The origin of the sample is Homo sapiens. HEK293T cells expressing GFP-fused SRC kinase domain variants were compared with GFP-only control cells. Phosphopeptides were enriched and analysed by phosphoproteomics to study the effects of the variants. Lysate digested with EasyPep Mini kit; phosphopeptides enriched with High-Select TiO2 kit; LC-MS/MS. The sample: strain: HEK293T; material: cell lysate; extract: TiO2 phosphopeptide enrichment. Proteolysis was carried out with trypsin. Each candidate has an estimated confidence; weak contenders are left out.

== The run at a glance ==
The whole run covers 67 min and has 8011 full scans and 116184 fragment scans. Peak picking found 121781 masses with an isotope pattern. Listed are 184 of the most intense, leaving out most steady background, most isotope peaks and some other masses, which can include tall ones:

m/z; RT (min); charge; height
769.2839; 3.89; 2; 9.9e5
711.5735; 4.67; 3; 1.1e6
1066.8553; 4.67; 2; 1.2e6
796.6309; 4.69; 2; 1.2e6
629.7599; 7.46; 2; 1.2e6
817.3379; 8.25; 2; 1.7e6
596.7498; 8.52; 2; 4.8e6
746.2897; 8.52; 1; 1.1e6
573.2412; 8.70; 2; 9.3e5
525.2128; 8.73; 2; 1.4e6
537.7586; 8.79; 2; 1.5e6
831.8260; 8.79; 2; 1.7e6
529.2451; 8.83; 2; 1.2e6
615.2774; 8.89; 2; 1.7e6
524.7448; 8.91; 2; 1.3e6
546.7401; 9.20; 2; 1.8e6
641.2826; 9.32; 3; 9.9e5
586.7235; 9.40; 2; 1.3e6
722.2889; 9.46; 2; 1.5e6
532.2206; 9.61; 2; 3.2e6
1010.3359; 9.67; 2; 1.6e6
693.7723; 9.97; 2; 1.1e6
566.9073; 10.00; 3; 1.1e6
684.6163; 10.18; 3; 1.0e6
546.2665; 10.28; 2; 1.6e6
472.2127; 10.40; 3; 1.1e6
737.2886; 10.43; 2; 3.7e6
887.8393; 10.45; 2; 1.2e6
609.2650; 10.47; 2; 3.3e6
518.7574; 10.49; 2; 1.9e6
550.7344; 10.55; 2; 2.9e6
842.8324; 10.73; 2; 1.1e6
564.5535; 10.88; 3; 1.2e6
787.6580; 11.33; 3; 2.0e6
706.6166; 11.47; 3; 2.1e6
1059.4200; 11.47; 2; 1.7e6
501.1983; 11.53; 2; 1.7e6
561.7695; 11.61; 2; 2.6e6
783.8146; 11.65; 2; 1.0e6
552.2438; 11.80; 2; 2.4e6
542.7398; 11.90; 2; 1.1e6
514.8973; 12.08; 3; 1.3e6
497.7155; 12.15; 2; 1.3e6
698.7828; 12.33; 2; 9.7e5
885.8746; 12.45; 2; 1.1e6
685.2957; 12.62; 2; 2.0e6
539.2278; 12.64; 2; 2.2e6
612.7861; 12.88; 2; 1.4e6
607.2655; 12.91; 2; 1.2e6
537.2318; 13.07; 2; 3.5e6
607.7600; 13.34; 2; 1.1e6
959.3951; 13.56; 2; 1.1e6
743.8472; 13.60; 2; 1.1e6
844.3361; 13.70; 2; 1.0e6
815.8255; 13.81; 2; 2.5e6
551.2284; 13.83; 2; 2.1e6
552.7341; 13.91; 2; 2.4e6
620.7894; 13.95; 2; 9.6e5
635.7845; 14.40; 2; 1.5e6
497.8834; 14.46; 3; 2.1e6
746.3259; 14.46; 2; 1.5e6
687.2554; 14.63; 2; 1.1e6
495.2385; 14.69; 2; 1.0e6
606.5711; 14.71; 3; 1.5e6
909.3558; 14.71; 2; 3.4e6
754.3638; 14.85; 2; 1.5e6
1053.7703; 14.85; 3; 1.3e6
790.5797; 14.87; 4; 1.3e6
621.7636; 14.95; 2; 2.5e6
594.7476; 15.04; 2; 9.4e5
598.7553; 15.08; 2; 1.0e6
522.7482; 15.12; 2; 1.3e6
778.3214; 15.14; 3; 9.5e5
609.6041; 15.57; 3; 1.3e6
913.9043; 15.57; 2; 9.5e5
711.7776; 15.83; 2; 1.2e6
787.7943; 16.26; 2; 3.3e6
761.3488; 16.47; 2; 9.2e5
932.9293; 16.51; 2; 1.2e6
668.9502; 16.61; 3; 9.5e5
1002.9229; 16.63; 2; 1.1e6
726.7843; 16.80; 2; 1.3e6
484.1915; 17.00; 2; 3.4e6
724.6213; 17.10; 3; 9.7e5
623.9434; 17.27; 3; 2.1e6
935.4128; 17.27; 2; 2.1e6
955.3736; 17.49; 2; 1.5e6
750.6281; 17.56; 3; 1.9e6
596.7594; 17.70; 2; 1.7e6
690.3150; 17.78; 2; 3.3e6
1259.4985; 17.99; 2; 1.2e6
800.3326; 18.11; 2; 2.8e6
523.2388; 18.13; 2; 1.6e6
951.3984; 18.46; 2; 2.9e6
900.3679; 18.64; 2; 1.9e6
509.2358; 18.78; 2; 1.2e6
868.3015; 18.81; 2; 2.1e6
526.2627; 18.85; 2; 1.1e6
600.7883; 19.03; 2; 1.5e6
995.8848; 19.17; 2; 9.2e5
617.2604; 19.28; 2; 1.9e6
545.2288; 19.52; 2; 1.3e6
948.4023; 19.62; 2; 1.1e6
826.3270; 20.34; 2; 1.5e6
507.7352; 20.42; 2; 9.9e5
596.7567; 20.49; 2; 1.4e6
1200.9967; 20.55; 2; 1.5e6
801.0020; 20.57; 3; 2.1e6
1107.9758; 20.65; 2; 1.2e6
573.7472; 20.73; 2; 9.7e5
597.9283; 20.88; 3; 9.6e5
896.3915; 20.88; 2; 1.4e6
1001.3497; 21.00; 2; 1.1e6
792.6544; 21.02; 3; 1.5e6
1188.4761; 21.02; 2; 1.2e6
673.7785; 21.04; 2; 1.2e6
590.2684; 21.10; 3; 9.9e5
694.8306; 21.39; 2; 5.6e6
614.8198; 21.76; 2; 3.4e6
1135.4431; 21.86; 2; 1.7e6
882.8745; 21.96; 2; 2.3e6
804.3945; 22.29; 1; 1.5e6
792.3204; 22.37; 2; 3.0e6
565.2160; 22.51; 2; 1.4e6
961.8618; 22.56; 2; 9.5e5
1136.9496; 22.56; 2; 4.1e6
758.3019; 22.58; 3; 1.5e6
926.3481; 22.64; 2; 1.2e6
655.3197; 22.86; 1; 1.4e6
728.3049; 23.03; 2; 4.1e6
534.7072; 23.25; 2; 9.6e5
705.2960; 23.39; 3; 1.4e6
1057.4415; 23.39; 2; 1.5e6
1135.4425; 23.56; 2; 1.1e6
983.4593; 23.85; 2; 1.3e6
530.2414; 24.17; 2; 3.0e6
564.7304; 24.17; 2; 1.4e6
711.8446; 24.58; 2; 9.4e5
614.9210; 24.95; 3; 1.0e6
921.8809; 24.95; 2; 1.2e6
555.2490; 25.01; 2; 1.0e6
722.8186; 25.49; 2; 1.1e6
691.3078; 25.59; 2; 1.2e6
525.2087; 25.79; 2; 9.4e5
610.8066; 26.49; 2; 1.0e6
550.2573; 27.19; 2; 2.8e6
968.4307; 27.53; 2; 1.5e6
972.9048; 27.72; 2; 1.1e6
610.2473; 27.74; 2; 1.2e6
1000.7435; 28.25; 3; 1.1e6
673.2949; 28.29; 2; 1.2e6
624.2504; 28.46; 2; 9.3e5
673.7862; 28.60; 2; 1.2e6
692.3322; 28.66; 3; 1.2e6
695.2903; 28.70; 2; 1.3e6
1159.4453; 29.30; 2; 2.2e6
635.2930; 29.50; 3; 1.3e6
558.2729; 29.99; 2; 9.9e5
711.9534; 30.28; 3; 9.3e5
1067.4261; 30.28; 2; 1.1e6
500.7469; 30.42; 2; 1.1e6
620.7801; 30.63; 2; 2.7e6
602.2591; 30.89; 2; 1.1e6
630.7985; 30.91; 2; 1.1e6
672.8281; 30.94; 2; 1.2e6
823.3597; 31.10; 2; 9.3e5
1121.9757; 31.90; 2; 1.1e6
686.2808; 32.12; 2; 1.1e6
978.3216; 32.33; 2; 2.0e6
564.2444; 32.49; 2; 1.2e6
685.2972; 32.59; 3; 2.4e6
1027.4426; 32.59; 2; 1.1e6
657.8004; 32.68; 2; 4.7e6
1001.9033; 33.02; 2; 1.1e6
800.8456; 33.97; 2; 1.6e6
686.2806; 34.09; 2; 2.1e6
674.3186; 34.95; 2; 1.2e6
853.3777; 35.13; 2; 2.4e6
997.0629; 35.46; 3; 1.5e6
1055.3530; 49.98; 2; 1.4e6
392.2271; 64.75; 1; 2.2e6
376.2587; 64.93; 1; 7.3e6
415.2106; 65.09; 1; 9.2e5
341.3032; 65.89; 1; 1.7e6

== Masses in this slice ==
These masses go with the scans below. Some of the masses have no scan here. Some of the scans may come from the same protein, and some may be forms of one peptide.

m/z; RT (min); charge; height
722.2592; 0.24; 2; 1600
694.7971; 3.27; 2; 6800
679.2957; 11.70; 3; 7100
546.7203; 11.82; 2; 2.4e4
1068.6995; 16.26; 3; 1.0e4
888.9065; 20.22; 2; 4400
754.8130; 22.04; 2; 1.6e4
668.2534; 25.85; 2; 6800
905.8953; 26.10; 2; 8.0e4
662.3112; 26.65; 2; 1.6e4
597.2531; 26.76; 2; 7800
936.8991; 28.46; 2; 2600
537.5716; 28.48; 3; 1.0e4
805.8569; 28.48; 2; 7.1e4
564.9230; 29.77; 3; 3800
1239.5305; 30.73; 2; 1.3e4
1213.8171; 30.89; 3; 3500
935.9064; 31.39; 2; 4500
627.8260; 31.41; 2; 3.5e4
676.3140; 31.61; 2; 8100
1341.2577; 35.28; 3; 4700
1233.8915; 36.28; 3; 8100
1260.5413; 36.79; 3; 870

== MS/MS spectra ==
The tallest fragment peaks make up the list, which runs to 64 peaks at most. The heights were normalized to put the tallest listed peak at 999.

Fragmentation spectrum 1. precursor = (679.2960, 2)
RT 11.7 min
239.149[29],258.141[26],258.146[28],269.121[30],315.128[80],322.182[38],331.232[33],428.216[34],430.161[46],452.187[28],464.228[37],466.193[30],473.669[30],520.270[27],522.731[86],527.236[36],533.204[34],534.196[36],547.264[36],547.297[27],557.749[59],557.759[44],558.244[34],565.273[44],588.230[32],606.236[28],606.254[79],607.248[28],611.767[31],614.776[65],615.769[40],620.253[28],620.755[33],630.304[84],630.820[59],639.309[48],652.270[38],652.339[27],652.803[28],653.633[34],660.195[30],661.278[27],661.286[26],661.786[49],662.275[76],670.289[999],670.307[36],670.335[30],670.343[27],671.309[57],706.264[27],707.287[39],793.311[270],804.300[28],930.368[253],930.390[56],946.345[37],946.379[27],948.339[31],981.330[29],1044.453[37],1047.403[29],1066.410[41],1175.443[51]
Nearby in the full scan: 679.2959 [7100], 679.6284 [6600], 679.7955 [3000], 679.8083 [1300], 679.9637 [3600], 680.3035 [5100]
Peak identities:
793.31 y6+
930.37 y7+ +H
557.75 y9++ +AL
614.78 y10++ +N
315.13 b3+ +ENA
428.22 b4+ +L
565.27 b5+ +H
606.24 b10++
258.15 y2-NH3+
606.25 y10-NH3++
547.26 b5-H2O+
533.20 b9-H2O++
630.30 prec-H3PO4++
670.29 prec-H2O++
Best hit: ENALHSY[Phospho]STQK
Certainty: 95%
From: TRIO and F-actin-binding protein (TRIOBP, Q9H2D6)

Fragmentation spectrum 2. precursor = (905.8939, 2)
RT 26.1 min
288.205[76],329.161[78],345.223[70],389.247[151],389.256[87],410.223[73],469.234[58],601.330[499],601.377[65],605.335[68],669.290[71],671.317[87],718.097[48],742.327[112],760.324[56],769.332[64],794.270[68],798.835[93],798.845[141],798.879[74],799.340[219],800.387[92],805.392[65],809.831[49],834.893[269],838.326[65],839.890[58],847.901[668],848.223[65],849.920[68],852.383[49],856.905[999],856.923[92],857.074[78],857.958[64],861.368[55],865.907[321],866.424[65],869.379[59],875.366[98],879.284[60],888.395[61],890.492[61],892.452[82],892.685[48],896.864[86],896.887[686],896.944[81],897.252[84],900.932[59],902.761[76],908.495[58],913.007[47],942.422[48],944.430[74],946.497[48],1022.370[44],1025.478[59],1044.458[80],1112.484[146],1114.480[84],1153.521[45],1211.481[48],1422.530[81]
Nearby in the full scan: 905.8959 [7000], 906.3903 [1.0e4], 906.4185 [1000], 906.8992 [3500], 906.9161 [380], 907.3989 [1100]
Peak identities:
288.21 y2+ +LR
389.25 y3+ +T
601.33 y5+ +PD
869.38 y7+ +TS[Phospho]
1025.48 y8+ +R
798.85 y12++
942.42 b7+
1422.53 b11+
1112.48 b9-H3PO4+
809.83 b13-H2O++
856.91 prec-H3PO4++
896.89 prec-H2O++
799.34 y12++ 13C
Best hit: VDNLTY[Phospho]RTS[Phospho]PDTLR
Certainty: 60%
Runners-up: VDNLT[Phospho]YRTS[Phospho]PDTLR (prob. 25%); anything else (prob. 15%)
From: Serine/arginine-rich splicing factor 2 (SRSF2, Q01130)

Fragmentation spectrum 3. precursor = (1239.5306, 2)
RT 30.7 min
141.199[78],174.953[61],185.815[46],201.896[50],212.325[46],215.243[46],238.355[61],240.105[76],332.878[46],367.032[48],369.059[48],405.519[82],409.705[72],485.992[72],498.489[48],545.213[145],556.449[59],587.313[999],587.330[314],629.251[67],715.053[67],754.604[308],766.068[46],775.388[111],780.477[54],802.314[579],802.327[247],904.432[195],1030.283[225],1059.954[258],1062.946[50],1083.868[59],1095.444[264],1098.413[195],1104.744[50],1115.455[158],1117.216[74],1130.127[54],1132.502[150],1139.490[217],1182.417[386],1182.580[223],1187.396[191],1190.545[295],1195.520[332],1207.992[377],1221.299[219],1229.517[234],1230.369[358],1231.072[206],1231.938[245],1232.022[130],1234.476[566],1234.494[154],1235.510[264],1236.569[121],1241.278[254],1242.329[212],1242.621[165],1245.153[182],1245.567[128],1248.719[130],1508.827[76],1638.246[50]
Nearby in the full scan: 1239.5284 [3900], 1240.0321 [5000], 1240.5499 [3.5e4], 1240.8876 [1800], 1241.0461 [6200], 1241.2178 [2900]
Peak identities:
587.31 y5+
775.39 y7+ +ST
904.43 y8+ +E
1234.49 y10+ +SY[Phospho]
545.21 b5+
802.33 b7+ +QE
1190.55 prec-H3PO4++
Best hit: NSVDEQEETVISY[Phospho]ESTPEVSR
Certainty: 50%
Runners-up: NSVDEQEETVIS[Phospho]YESTPEVSR (prob. 40%)
From: Pleckstrin homology domain-containing family A member 5 (PLEKHA5, Q9HAU0)

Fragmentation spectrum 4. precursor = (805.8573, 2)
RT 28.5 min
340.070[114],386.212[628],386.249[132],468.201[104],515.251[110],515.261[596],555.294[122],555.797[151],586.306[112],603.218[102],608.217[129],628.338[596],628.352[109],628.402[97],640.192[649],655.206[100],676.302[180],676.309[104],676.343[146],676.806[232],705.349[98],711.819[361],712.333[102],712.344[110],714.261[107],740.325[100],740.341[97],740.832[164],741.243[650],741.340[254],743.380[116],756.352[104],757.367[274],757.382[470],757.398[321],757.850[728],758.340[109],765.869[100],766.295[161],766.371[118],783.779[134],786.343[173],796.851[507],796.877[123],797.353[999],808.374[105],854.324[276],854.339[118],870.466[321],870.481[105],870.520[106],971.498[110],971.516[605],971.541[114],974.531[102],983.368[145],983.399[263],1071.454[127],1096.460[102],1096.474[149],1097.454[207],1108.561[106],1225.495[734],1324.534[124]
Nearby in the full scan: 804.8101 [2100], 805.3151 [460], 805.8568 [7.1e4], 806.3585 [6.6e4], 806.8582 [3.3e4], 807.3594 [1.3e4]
Peak identities:
386.21 y3+ +PNR
515.26 y4+ +E
628.34 y5+ +L
757.38 y6+ +E
870.47 y7+ +I
971.52 y8+ +T
1108.56 y9+ +H
676.31 y10++ +Y[Phospho]
711.82 y11++ +A
740.34 y12++ +G
640.19 b5+
741.24 b6+ +T
854.32 b7+ +I
983.37 b8+ +E
1096.46 b9+ +L
1225.50 b10+ +E
796.85 prec-H2O++
797.35 prec-NH3++
Best hit: MGAY[Phospho]HTIELEPNR
Certainty: 99%
From: Protein pelota homolog (PELO, Q9BRX2)

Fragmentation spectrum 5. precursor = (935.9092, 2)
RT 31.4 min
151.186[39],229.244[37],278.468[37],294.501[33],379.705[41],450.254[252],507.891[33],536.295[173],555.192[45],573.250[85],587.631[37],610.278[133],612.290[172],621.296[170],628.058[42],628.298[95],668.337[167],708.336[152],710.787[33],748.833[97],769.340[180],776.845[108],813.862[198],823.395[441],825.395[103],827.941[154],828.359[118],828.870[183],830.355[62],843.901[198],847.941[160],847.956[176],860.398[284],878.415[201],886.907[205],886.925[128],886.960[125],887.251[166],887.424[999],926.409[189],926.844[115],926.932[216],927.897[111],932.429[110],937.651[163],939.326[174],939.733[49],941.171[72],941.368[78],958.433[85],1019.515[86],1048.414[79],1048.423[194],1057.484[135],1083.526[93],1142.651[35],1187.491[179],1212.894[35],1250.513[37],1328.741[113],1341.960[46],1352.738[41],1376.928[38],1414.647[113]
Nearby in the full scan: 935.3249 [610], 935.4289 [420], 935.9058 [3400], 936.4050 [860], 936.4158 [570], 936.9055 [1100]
Peak identities:
621.30 y5+
708.34 y6+ +S
1048.41 y8+ +PY[Phospho]
748.83 y12++
573.25 b6+
823.40 b8+ +LH
1250.51 b11+ +PY[Phospho]S
813.86 b15-H3PO4++
886.93 prec-H3PO4++
Best hit: SESAPTLHPY[Phospho]SPLS[Phospho]PK
Certainty: 50%
Runners-up: SESAPTLHPYS[Phospho]PLS[Phospho]PK (prob. 35%)
From: RelA-associated inhibitor (PPP1R13L, Q8WUF5)

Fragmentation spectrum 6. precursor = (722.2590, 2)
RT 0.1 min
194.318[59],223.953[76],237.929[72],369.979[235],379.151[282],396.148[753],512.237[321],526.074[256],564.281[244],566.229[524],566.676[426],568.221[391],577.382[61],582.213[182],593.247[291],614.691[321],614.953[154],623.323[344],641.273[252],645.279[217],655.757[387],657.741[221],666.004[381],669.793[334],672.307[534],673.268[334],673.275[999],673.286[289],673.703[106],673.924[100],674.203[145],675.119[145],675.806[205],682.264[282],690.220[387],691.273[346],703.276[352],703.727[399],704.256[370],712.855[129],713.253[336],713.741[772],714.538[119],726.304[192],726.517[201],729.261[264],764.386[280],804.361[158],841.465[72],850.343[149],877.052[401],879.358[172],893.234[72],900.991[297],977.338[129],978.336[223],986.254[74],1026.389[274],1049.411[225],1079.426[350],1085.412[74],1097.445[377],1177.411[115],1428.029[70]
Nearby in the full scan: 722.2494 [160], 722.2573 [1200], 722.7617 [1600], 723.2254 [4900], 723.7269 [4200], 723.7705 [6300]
Peak identities:
690.22 y5+
977.34 y8+ +DTA
1177.41 y10+ +EA
657.74 y11++ +H
396.15 b3+ +EHE
582.21 b5+ +AD
879.36 y8-H3PO4+
1079.43 y10-H3PO4+
850.34 b8-H2O+
673.27 prec-H3PO4++
713.25 prec-H2O++
713.74 prec-NH3++
Best hit: EHEADTANM[Oxidation]S[Phospho]DK
Certainty: 85%
Runners-up: EHEADT[Phospho]ANM[Oxidation]SDK (prob. 15%)
From: N-alpha-acetyltransferase 15, NatA auxiliary subunit (NAA15, Q9BXJ9)

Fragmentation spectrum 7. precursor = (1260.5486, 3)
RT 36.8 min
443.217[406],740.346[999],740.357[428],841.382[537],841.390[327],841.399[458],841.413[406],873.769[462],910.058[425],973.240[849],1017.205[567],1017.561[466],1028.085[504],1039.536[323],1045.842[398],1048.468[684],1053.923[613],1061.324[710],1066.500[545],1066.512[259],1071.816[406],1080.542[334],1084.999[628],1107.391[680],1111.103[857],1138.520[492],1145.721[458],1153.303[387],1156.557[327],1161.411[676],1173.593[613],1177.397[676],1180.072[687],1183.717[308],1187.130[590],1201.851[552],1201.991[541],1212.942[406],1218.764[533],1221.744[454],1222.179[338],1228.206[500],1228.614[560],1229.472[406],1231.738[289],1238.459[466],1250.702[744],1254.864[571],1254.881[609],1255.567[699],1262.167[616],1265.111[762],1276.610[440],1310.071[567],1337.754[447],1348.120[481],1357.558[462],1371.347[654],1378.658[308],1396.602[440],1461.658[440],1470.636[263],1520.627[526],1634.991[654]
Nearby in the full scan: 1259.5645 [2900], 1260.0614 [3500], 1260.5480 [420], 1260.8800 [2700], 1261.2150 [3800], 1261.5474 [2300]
Peak identities:
1357.56 y25++
1520.63 y28++ +TPQ
443.22 b4+
740.35 b7+ +PEA
841.39 b8+ +T
1066.50 b10+ +PQ
1378.66 b13+ +PSQ
1254.86 prec-NH3+++
Best hit: IEEAPEATPQPSQPGPSSPISLS[Phospho]AEEENAEGEVS[Phospho]R
Certainty: 15%
Runners-up: IEEAPEATPQPSQPGPSS[Phospho]PISLS[Phospho]AEEENAEGEVSR (prob. 10%); IEEAPEATPQPSQPGPSS[Phospho]PISLSAEEENAEGEVS[Phospho]R (prob. 10%); IEEAPEATPQPSQPGPSSPIS[Phospho]LSAEEENAEGEVS[Phospho]R (prob. 5%); anything else (prob. 60%)
From: SWI/SNF-related matrix-associated actin-dependent regulator of chromatin subfamily A containing DEAD/H box 1 (SMARCAD1, Q9H4L7), if the peptide is right

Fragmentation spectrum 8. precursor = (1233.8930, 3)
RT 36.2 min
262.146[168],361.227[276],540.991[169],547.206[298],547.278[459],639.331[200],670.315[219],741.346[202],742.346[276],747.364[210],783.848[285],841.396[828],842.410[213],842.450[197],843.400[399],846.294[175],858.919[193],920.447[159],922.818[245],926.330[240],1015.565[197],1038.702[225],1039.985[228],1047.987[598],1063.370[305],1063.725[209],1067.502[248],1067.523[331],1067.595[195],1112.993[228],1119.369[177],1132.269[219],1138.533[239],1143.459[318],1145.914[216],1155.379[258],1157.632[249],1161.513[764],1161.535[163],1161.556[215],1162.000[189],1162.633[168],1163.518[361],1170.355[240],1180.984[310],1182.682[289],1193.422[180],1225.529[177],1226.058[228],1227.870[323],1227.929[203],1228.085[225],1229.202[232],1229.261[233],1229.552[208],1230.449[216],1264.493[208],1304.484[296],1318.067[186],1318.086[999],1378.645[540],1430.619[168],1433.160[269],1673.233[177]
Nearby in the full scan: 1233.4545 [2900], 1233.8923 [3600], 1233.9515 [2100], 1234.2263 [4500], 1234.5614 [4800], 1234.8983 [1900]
Peak identities:
262.15 y2+ +SR
547.28 y5+ +GEV
747.36 y7+ +AE
1112.99 y21++
1161.51 y22++ +P
1225.53 y23++ +Q
841.40 b8+
1378.65 b13+
843.40 y8-H2O+
920.45 b9-H2O+
1227.87 prec-H2O+++
Best hit: IEEAPEATPQPSQPGPSSPISLS[Phospho]AEEENAEGEVSR
Certainty: 30%
Runners-up: IEEAPEATPQPSQPGPSSPIS[Phospho]LSAEEENAEGEVSR (prob. 10%); IEEAPEATPQPSQPGPSS[Phospho]PISLSAEEENAEGEVSR (prob. 10%); anything else (prob. 50%)
From: SWI/SNF-related matrix-associated actin-dependent regulator of chromatin subfamily A containing DEAD/H box 1 (SMARCAD1, Q9H4L7), if the peptide is right

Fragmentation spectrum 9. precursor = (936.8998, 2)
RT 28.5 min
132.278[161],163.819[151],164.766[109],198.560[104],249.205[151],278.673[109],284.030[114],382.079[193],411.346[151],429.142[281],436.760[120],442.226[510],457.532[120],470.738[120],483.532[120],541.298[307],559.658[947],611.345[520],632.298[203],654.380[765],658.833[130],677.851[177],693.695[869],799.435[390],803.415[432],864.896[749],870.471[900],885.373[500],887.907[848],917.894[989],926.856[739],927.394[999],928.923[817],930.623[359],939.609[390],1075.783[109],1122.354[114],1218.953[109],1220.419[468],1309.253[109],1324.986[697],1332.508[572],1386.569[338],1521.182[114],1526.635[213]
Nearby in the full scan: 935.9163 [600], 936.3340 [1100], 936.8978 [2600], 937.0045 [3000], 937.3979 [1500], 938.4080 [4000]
Peak identities:
1332.51 y12+
442.23 b4+
541.30 b5+ +V
654.38 b6+ +L
1526.64 y14-H2O+
887.91 prec-H3PO4++
Best hit: AEQLVLS[Phospho]GADSDEDTSR
Certainty: 20%
Runners-up: AEQLVLSGADS[Phospho]DEDTSR (prob. 20%); AEQLVLSGADSDEDTS[Phospho]R (prob. 15%); AEQLVLSGADSDEDT[Phospho]SR (prob. 5%); anything else (prob. 40%)
From: Isoform 2 of Protein cordon-bleu (COBL, O75128-2), if the peptide is right

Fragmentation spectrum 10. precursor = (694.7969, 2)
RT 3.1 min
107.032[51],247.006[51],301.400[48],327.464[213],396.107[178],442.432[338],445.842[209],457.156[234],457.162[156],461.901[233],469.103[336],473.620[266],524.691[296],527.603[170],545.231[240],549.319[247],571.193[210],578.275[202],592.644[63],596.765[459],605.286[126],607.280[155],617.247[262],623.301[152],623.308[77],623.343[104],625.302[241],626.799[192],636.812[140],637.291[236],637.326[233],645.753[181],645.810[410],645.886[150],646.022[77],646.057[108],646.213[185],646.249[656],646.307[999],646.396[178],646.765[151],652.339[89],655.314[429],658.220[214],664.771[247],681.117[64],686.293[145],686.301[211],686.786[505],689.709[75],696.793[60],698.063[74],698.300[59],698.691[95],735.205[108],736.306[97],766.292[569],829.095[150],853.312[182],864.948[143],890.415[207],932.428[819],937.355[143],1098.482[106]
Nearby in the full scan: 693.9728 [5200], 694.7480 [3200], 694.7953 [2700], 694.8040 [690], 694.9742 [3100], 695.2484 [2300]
Peak identities:
623.30 y5+
932.43 y8+ +PPD
457.16 b3+ +Y[Phospho]GR
766.29 b6+ +PPD
853.31 b7+ +S
605.29 y5-H2O+
645.81 prec-H3PO4++
686.29 prec-NH3++
Best hit: Y[Phospho]GRPPDSHHSR
Certainty: 90%
From: Serine/arginine-rich splicing factor 2 (SRSF2, Q01130)

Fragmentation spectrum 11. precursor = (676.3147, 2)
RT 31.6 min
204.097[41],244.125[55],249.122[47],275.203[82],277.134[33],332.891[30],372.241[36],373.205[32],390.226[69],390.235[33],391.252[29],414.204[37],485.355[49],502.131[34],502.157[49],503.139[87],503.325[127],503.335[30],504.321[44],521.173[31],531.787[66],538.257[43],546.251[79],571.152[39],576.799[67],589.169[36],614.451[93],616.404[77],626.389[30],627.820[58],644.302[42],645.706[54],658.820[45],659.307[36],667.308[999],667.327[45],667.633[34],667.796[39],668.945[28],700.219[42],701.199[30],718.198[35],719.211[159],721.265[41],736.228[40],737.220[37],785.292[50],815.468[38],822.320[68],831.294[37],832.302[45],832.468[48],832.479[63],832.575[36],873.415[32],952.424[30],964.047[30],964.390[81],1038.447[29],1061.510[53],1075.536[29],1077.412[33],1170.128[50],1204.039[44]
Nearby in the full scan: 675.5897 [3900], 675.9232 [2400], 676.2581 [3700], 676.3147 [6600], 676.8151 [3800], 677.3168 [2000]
Peak identities:
275.20 y2+ +KK
390.24 y3+ +D
503.33 y4+ +L
616.40 y5+ +I
832.48 y7+ +SE
538.26 y8++ +Y[Phospho]
736.23 b5+
1077.41 b8+ +ILD
373.21 y3-NH3+
502.13 b3-H2O+
589.17 b4-H2O+
718.20 b5-H2O+
831.29 b6-H2O+
249.12 a2+
667.31 prec-H2O++
667.80 prec-NH3++
Best hit: EFY[Phospho]SEILDKK
Certainty: 99%
From: Large ribosomal subunit protein bL28m (MRPL28, Q13084)

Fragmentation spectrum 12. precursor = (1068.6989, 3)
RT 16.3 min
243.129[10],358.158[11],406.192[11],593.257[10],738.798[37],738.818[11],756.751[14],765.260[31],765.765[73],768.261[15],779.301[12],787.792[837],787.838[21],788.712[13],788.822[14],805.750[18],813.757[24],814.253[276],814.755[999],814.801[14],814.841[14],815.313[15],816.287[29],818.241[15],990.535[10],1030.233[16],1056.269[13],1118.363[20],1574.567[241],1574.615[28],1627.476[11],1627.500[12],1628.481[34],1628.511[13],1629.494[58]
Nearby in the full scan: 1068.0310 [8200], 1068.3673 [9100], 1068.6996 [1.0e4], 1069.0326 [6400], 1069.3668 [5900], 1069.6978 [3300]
Peak identities: -
Best hit: none found

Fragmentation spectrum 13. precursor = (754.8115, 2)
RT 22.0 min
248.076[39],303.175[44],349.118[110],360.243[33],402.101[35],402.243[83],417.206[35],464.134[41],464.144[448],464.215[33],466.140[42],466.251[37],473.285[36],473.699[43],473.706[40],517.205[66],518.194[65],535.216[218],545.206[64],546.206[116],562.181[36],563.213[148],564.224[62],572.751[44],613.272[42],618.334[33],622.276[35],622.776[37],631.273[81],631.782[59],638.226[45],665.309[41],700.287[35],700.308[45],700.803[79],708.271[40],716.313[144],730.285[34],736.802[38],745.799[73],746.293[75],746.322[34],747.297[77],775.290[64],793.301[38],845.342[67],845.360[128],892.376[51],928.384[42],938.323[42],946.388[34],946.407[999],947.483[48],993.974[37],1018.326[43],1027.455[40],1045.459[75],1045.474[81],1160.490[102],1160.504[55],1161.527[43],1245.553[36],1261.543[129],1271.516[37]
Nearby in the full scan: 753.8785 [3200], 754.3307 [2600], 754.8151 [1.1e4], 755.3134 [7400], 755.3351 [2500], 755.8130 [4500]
Peak identities:
303.18 y2+ +QR
402.24 y3+ +V
473.29 y4+ +A
716.31 y5+ +Y[Phospho]
845.36 y6+ +E
946.41 y7+ +T
473.71 y7++
1045.47 y8+ +V
1160.50 y9+ +D
1261.54 y10+ +T
631.27 y10++
349.12 b3+ +SC[Carbamidomethyl]T
464.14 b4+ +D
563.21 b5+ +V
793.30 b7+ +TE
928.38 y7-H2O+
1027.46 y8-H2O+
622.28 y10-H2O++
545.21 b5-H2O+
775.29 b7-H2O+
1018.33 b8-H2O+
535.22 a5+
745.80 prec-H2O++
746.29 prec-NH3++
622.78 y10-H2O++ 13C
Best hit: SC[Carbamidomethyl]TDVTEY[Phospho]AVQR
Certainty: 99%
From: TRIO and F-actin-binding protein (TRIOBP, Q9H2D6)

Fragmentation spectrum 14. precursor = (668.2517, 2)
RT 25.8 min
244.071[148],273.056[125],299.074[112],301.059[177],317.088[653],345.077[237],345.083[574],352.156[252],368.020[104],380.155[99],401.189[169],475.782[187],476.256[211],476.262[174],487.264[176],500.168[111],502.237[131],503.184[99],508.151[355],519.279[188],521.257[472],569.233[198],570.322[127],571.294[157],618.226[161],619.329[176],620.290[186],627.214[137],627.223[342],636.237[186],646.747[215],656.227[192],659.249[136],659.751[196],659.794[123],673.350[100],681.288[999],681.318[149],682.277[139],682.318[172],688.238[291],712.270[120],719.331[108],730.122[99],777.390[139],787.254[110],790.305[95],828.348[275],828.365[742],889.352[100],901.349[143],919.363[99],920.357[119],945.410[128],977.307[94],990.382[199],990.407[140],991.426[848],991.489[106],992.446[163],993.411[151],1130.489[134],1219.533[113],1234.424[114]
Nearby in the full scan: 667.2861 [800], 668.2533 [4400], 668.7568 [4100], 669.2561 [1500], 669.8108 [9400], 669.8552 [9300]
Peak identities:
521.26 y5+
681.29 y6+ +C[Carbamidomethyl]
828.35 y7+ +F
991.43 y8+ +Y
1234.42 y9+ +Y[Phospho]
345.08 b2+ +TY[Phospho]
508.15 b3+ +Y
317.09 a2+
659.25 prec-H2O++
659.75 prec-NH3++
Best hit: TY[Phospho]YFC[Carbamidomethyl]TDTGK
Certainty: 99%
From: Pleckstrin homology domain-containing family A member 5 (PLEKHA5, Q9HAU0)

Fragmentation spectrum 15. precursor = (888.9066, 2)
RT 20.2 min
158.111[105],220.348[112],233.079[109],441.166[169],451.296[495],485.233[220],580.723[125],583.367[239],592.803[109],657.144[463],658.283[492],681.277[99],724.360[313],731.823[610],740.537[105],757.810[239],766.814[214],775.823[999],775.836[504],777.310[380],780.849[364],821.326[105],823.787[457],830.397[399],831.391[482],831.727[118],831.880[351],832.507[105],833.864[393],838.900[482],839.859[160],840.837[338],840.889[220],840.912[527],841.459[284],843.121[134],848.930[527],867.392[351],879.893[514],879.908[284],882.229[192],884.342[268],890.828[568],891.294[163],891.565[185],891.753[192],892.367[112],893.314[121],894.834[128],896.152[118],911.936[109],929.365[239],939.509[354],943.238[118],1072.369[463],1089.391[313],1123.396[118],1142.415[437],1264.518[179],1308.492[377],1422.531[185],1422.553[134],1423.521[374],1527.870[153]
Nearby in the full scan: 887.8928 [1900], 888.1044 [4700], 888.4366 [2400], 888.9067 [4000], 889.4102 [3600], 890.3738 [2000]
Peak identities:
1308.49 y11+
1422.55 y12+ +N
775.82 y13++ +K
583.37 b5+
658.28 b11++
766.81 y13-H2O++
451.30 b4-H2O+
879.91 prec-H2O++
Best hit: LIKNNASTDY[Phospho]DLSDK
Certainty: 90%
From: Large ribosomal subunit protein uL3 (RPL3, P39023)

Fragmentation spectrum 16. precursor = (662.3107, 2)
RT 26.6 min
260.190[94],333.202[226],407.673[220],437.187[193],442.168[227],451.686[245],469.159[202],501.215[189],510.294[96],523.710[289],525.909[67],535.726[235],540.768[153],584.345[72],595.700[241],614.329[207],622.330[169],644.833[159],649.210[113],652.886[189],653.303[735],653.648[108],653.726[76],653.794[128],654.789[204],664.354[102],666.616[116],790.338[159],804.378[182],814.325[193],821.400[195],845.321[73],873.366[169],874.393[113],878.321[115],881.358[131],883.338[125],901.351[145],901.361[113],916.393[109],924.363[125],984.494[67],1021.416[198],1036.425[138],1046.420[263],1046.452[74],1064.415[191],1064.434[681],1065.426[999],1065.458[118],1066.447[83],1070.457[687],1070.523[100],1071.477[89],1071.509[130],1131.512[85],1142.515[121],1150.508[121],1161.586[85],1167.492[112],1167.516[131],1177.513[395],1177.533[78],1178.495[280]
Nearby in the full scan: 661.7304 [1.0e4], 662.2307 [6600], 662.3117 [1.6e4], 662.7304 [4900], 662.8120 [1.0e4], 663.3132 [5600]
Peak identities:
510.29 y4+
916.39 y6+ +YY[Phospho]
1070.46 y8+ +PG
535.73 y8++
1167.52 y9+ +P
814.33 b6+
407.67 b6++
901.36 b7+ +S
1064.42 b8+ +Y
1177.51 b9+ +L
1150.51 y9-NH3+
333.20 b3-H2O+
883.34 b7-H2O+
1046.42 b8-H2O+
523.71 b8-H2O++
873.37 a7+
1036.43 a8+
653.30 prec-H2O++
653.79 prec-NH3++
Best hit: RPPGYY[Phospho]SYLK
Certainty: 55%
Runners-up: RPPGY[Phospho]YSYLK (prob. 45%)
From: Ubiquitin carboxyl-terminal hydrolase 10 (USP10, Q14694)

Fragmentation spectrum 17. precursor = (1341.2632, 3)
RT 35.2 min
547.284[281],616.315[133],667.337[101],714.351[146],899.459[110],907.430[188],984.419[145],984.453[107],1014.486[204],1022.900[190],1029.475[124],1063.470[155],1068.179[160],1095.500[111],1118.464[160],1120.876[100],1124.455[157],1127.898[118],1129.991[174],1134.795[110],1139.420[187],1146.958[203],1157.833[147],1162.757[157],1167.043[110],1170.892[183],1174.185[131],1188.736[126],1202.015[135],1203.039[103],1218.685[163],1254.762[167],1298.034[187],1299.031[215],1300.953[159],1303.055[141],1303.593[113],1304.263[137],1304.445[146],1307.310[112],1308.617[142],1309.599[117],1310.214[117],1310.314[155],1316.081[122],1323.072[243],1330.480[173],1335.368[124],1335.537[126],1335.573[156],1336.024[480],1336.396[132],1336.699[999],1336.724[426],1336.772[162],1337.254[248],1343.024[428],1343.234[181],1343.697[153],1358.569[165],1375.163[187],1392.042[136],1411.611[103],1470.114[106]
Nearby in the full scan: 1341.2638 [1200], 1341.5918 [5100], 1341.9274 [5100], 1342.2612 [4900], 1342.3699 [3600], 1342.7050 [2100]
Peak identities: -
Best hit: unidentified

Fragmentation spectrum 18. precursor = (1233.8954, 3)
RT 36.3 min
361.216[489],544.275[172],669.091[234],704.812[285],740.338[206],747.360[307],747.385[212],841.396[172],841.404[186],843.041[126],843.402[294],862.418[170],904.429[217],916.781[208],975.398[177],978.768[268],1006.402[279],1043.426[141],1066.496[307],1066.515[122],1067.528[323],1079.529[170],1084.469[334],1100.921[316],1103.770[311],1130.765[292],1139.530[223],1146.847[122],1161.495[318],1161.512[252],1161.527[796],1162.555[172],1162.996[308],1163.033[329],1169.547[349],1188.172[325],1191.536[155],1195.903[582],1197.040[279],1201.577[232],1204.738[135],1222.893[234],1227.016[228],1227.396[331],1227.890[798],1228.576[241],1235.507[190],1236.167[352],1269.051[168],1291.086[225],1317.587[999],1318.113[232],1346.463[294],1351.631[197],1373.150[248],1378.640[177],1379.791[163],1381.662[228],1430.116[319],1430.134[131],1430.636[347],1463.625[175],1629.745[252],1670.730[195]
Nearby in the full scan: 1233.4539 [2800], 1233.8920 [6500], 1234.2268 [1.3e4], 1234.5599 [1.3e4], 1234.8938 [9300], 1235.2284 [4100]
Peak identities:
361.22 y3+ +VSR
747.36 y7+
1084.47 y20++
1161.51 y22++ +PG
1269.05 y24++ +SQ
1317.59 y25++ +P
1430.13 y27++ +PQ
740.34 b7+
841.40 b8+ +T
1066.50 b10+ +PQ
1378.64 b13+ +PSQ
1629.75 b16+ +PGP
843.40 y8-H2O+
1227.89 prec-H2O+++
1430.64 y27++ 13C
Best hit: IEEAPEATPQPSQPGPSSPISLS[Phospho]AEEENAEGEVSR
Certainty: 55%
Runners-up: IEEAPEATPQPSQPGPSSPIS[Phospho]LSAEEENAEGEVSR (prob. 15%); IEEAPEATPQPSQPGPSS[Phospho]PISLSAEEENAEGEVSR (prob. 15%); anything else (prob. 15%)
From: SWI/SNF-related matrix-associated actin-dependent regulator of chromatin subfamily A containing DEAD/H box 1 (SMARCAD1, Q9H4L7)

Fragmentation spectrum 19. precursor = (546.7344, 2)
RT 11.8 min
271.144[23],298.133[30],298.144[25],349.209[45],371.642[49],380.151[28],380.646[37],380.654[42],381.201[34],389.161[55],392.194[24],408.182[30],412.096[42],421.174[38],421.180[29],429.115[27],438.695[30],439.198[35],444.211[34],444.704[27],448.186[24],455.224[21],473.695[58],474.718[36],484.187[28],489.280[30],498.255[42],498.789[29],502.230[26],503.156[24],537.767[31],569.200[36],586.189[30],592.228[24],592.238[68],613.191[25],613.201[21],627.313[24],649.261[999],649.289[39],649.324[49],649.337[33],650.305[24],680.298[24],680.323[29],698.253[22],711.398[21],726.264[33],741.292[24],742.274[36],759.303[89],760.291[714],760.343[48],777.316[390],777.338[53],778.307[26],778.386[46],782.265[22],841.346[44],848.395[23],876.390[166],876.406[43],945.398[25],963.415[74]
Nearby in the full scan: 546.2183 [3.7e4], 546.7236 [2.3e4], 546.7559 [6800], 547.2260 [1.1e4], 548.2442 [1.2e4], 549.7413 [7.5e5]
Peak identities:
349.21 y3+ +TTK
592.24 y4+ +Y[Phospho]
649.26 y5+ +G
777.32 y6+ +Q
389.16 y6++
876.39 y7+ +V
438.70 y7++
963.42 y8+ +S
444.21 b4+
759.30 y6-H2O+
760.29 y6-NH3+
380.15 y6-H2O++
380.65 y6-NH3++
945.40 y8-H2O+
473.70 y8-NH3++
298.14 b3-H2O+
429.12 int QGY[Phospho]
503.16 int GY[Phospho]TT
Best hit: ESVQGY[Phospho]TTK
Certainty: 99%
From: Ubiquitin carboxyl-terminal hydrolase 10 (USP10, Q14694)

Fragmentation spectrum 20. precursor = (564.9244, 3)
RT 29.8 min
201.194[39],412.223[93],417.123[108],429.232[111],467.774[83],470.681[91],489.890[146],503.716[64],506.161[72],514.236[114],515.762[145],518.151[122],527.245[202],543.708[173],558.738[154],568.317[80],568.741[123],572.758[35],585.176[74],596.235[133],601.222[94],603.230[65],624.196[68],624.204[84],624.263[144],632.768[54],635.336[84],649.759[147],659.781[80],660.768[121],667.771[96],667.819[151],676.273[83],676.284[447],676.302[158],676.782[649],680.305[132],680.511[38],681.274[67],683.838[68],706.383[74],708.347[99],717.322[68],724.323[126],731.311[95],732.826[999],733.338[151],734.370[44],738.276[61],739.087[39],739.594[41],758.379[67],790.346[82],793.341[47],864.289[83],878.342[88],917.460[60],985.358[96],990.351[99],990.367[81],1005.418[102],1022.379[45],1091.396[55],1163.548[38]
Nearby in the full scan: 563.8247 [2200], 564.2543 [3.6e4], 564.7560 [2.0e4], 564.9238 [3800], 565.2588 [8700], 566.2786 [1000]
Peak identities:
731.31 y6+
568.74 y9++ +MHH
632.77 y10++ +Q
676.28 y11++ +S
732.83 y12++ +L
429.23 b4+
667.77 y11-NH3++
518.15 int HHY[Phospho]
676.78 y11++ 13C
Best hit: DLLSQMHHY[Phospho]NAGVK
Certainty: 90%
From: Testis-expressed protein 10 (TEX10, Q9NXF1)

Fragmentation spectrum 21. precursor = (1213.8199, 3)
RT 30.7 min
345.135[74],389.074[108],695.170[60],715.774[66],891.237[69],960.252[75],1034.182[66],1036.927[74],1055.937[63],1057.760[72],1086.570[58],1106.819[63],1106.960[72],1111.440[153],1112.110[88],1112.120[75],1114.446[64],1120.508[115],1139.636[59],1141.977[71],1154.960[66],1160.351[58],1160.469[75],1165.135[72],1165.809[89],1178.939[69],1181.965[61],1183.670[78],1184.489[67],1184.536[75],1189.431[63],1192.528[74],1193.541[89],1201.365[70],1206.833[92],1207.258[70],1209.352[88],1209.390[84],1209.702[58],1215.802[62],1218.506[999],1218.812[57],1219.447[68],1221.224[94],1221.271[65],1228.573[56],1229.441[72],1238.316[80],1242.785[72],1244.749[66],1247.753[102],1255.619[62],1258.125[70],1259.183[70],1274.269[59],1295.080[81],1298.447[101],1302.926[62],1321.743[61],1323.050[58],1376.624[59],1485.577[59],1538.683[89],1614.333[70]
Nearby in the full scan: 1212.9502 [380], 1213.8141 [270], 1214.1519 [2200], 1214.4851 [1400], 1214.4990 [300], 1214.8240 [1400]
Peak identities: -
Best hit: not identified

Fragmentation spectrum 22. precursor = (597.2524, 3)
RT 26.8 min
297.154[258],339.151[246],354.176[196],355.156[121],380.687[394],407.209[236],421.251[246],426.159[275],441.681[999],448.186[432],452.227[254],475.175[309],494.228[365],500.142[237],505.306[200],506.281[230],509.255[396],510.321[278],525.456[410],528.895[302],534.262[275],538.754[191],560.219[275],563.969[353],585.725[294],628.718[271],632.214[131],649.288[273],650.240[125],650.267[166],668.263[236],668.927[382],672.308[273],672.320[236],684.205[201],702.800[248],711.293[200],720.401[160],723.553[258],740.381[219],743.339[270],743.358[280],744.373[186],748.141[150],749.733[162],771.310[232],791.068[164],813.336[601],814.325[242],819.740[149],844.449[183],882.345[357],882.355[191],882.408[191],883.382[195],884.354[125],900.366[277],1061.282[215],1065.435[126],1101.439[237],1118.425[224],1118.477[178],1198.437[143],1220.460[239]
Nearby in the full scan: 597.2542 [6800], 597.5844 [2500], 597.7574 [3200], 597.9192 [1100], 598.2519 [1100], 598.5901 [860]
Peak identities:
452.23 y4+
509.26 y5+ +G
672.31 y6+ +Y
743.34 y7+ +A
650.27 b5+
813.34 b6+ +Y
900.37 b7+ +S
1118.43 b9+ +M[Oxidation]A
882.36 b7-H2O+
441.68 b7-H2O++
297.15 int PAQ
354.18 int GPAQ
Best hit: IHVY[Phospho]GYSM[Oxidation]AYGPAQH
Certainty: 95%
From: 14 kDa phosphohistidine phosphatase (PHPT1, Q9NRX4)

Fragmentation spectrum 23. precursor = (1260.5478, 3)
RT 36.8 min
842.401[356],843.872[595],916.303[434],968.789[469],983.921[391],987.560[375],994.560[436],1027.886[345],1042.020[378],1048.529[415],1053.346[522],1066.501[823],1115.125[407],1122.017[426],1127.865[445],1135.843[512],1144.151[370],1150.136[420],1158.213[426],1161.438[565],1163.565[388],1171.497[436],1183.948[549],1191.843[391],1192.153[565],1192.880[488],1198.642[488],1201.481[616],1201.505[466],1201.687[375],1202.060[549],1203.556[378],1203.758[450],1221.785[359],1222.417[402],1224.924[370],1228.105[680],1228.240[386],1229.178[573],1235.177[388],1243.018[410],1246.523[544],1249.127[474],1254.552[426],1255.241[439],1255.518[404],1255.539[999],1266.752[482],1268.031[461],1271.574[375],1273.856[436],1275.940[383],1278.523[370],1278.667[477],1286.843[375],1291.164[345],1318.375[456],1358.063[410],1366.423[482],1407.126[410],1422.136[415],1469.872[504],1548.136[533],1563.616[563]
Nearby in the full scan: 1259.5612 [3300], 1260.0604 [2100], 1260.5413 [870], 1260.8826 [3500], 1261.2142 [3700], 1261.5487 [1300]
Peak identities:
1201.51 y22++
1066.50 b10+
1163.57 b11+ +P
1254.55 prec-H2O+++
Best hit: IEEAPEATPQPSQPGPSSPISLS[Phospho]AEEENAEGEVS[Phospho]R
Certainty: 15%
Runners-up: IEEAPEATPQPSQPGPSS[Phospho]PISLS[Phospho]AEEENAEGEVSR (prob. 10%); IEEAPEATPQPSQPGPSS[Phospho]PISLSAEEENAEGEVS[Phospho]R (prob. 5%); PDRSSQGGSLPSEEKGHPQEES[Phospho]EESNVSMASLGEK (prob. 5%); anything else (prob. 65%)
From: SWI/SNF-related matrix-associated actin-dependent regulator of chromatin subfamily A containing DEAD/H box 1 (SMARCAD1, Q9H4L7), if the peptide is right

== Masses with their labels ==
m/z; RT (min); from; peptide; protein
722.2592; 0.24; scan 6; EHEADTANM[Oxidation]S[Phospho]DK (site uncertain); NAA15
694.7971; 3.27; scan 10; Y[Phospho]GRPPDSHHSR; SRSF2
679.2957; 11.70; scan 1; ENALHSY[Phospho]STQK; TRIOBP
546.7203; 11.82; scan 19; ESVQGY[Phospho]TTK; USP10
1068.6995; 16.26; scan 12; no label; -
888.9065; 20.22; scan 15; LIKNNASTDY[Phospho]DLSDK; RPL3
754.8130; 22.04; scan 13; SC[Carbamidomethyl]TDVTEY[Phospho]AVQR; TRIOBP
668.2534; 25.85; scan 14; TY[Phospho]YFC[Carbamidomethyl]TDTGK; PLEKHA5
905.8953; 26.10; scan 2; VDNLTY[Phospho]RTS[Phospho]PDTLR (site uncertain); SRSF2
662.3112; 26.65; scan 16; RPPGYY[Phospho]SYLK (site uncertain); USP10
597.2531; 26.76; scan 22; IHVY[Phospho]GYSM[Oxidation]AYGPAQH; PHPT1
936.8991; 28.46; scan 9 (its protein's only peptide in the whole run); AEQLVLS[Phospho]GADSDEDTSR (only a guess); COBL, if the peptide is right (rests on one peptide)
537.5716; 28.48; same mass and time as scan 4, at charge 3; MGAY[Phospho]HTIELEPNR; PELO
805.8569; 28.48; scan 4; MGAY[Phospho]HTIELEPNR; PELO
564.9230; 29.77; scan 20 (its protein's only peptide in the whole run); DLLSQMHHY[Phospho]NAGVK; TEX10 (rests on one peptide)
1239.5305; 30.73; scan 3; NSVDEQEETVISY[Phospho]ESTPEVSR (site uncertain); PLEKHA5
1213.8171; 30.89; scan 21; no label; -
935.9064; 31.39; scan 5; SESAPTLHPY[Phospho]SPLS[Phospho]PK (site uncertain); PPP1R13L
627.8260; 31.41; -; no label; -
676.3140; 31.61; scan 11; EFY[Phospho]SEILDKK; MRPL28
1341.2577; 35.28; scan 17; no label; -
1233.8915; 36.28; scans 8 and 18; IEEAPEATPQPSQPGPSSPISLS[Phospho]AEEENAEGEVSR (site uncertain); SMARCAD1
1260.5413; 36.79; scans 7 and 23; IEEAPEATPQPSQPGPSSPISLS[Phospho]AEEENAEGEVS[Phospho]R (only a guess); SMARCAD1, if the peptide is right

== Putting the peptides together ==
- Scans 1 and 13: 2 peptides of TRIO and F-actin-binding protein (TRIOBP, Q9H2D6). These scans cover residues 1841-1852 and 1903-1913 of its 2365 residues.
- Scans 2 and 10: 2 peptides of Serine/arginine-rich splicing factor 2 (SRSF2, Q01130). These scans cover residues 18-31 and 92-102 of its 221 residues.
- Scans 3 and 14: 2 peptides of Pleckstrin homology domain-containing family A member 5 (PLEKHA5, Q9HAU0). These scans cover residues 245-254 and 1059-1079 of its 1116 residues.
- Scans 16 and 19: 2 peptides of Ubiquitin carboxyl-terminal hydrolase 10 (USP10, Q14694). These scans cover residues 155-164 and 654-662 of its 798 residues.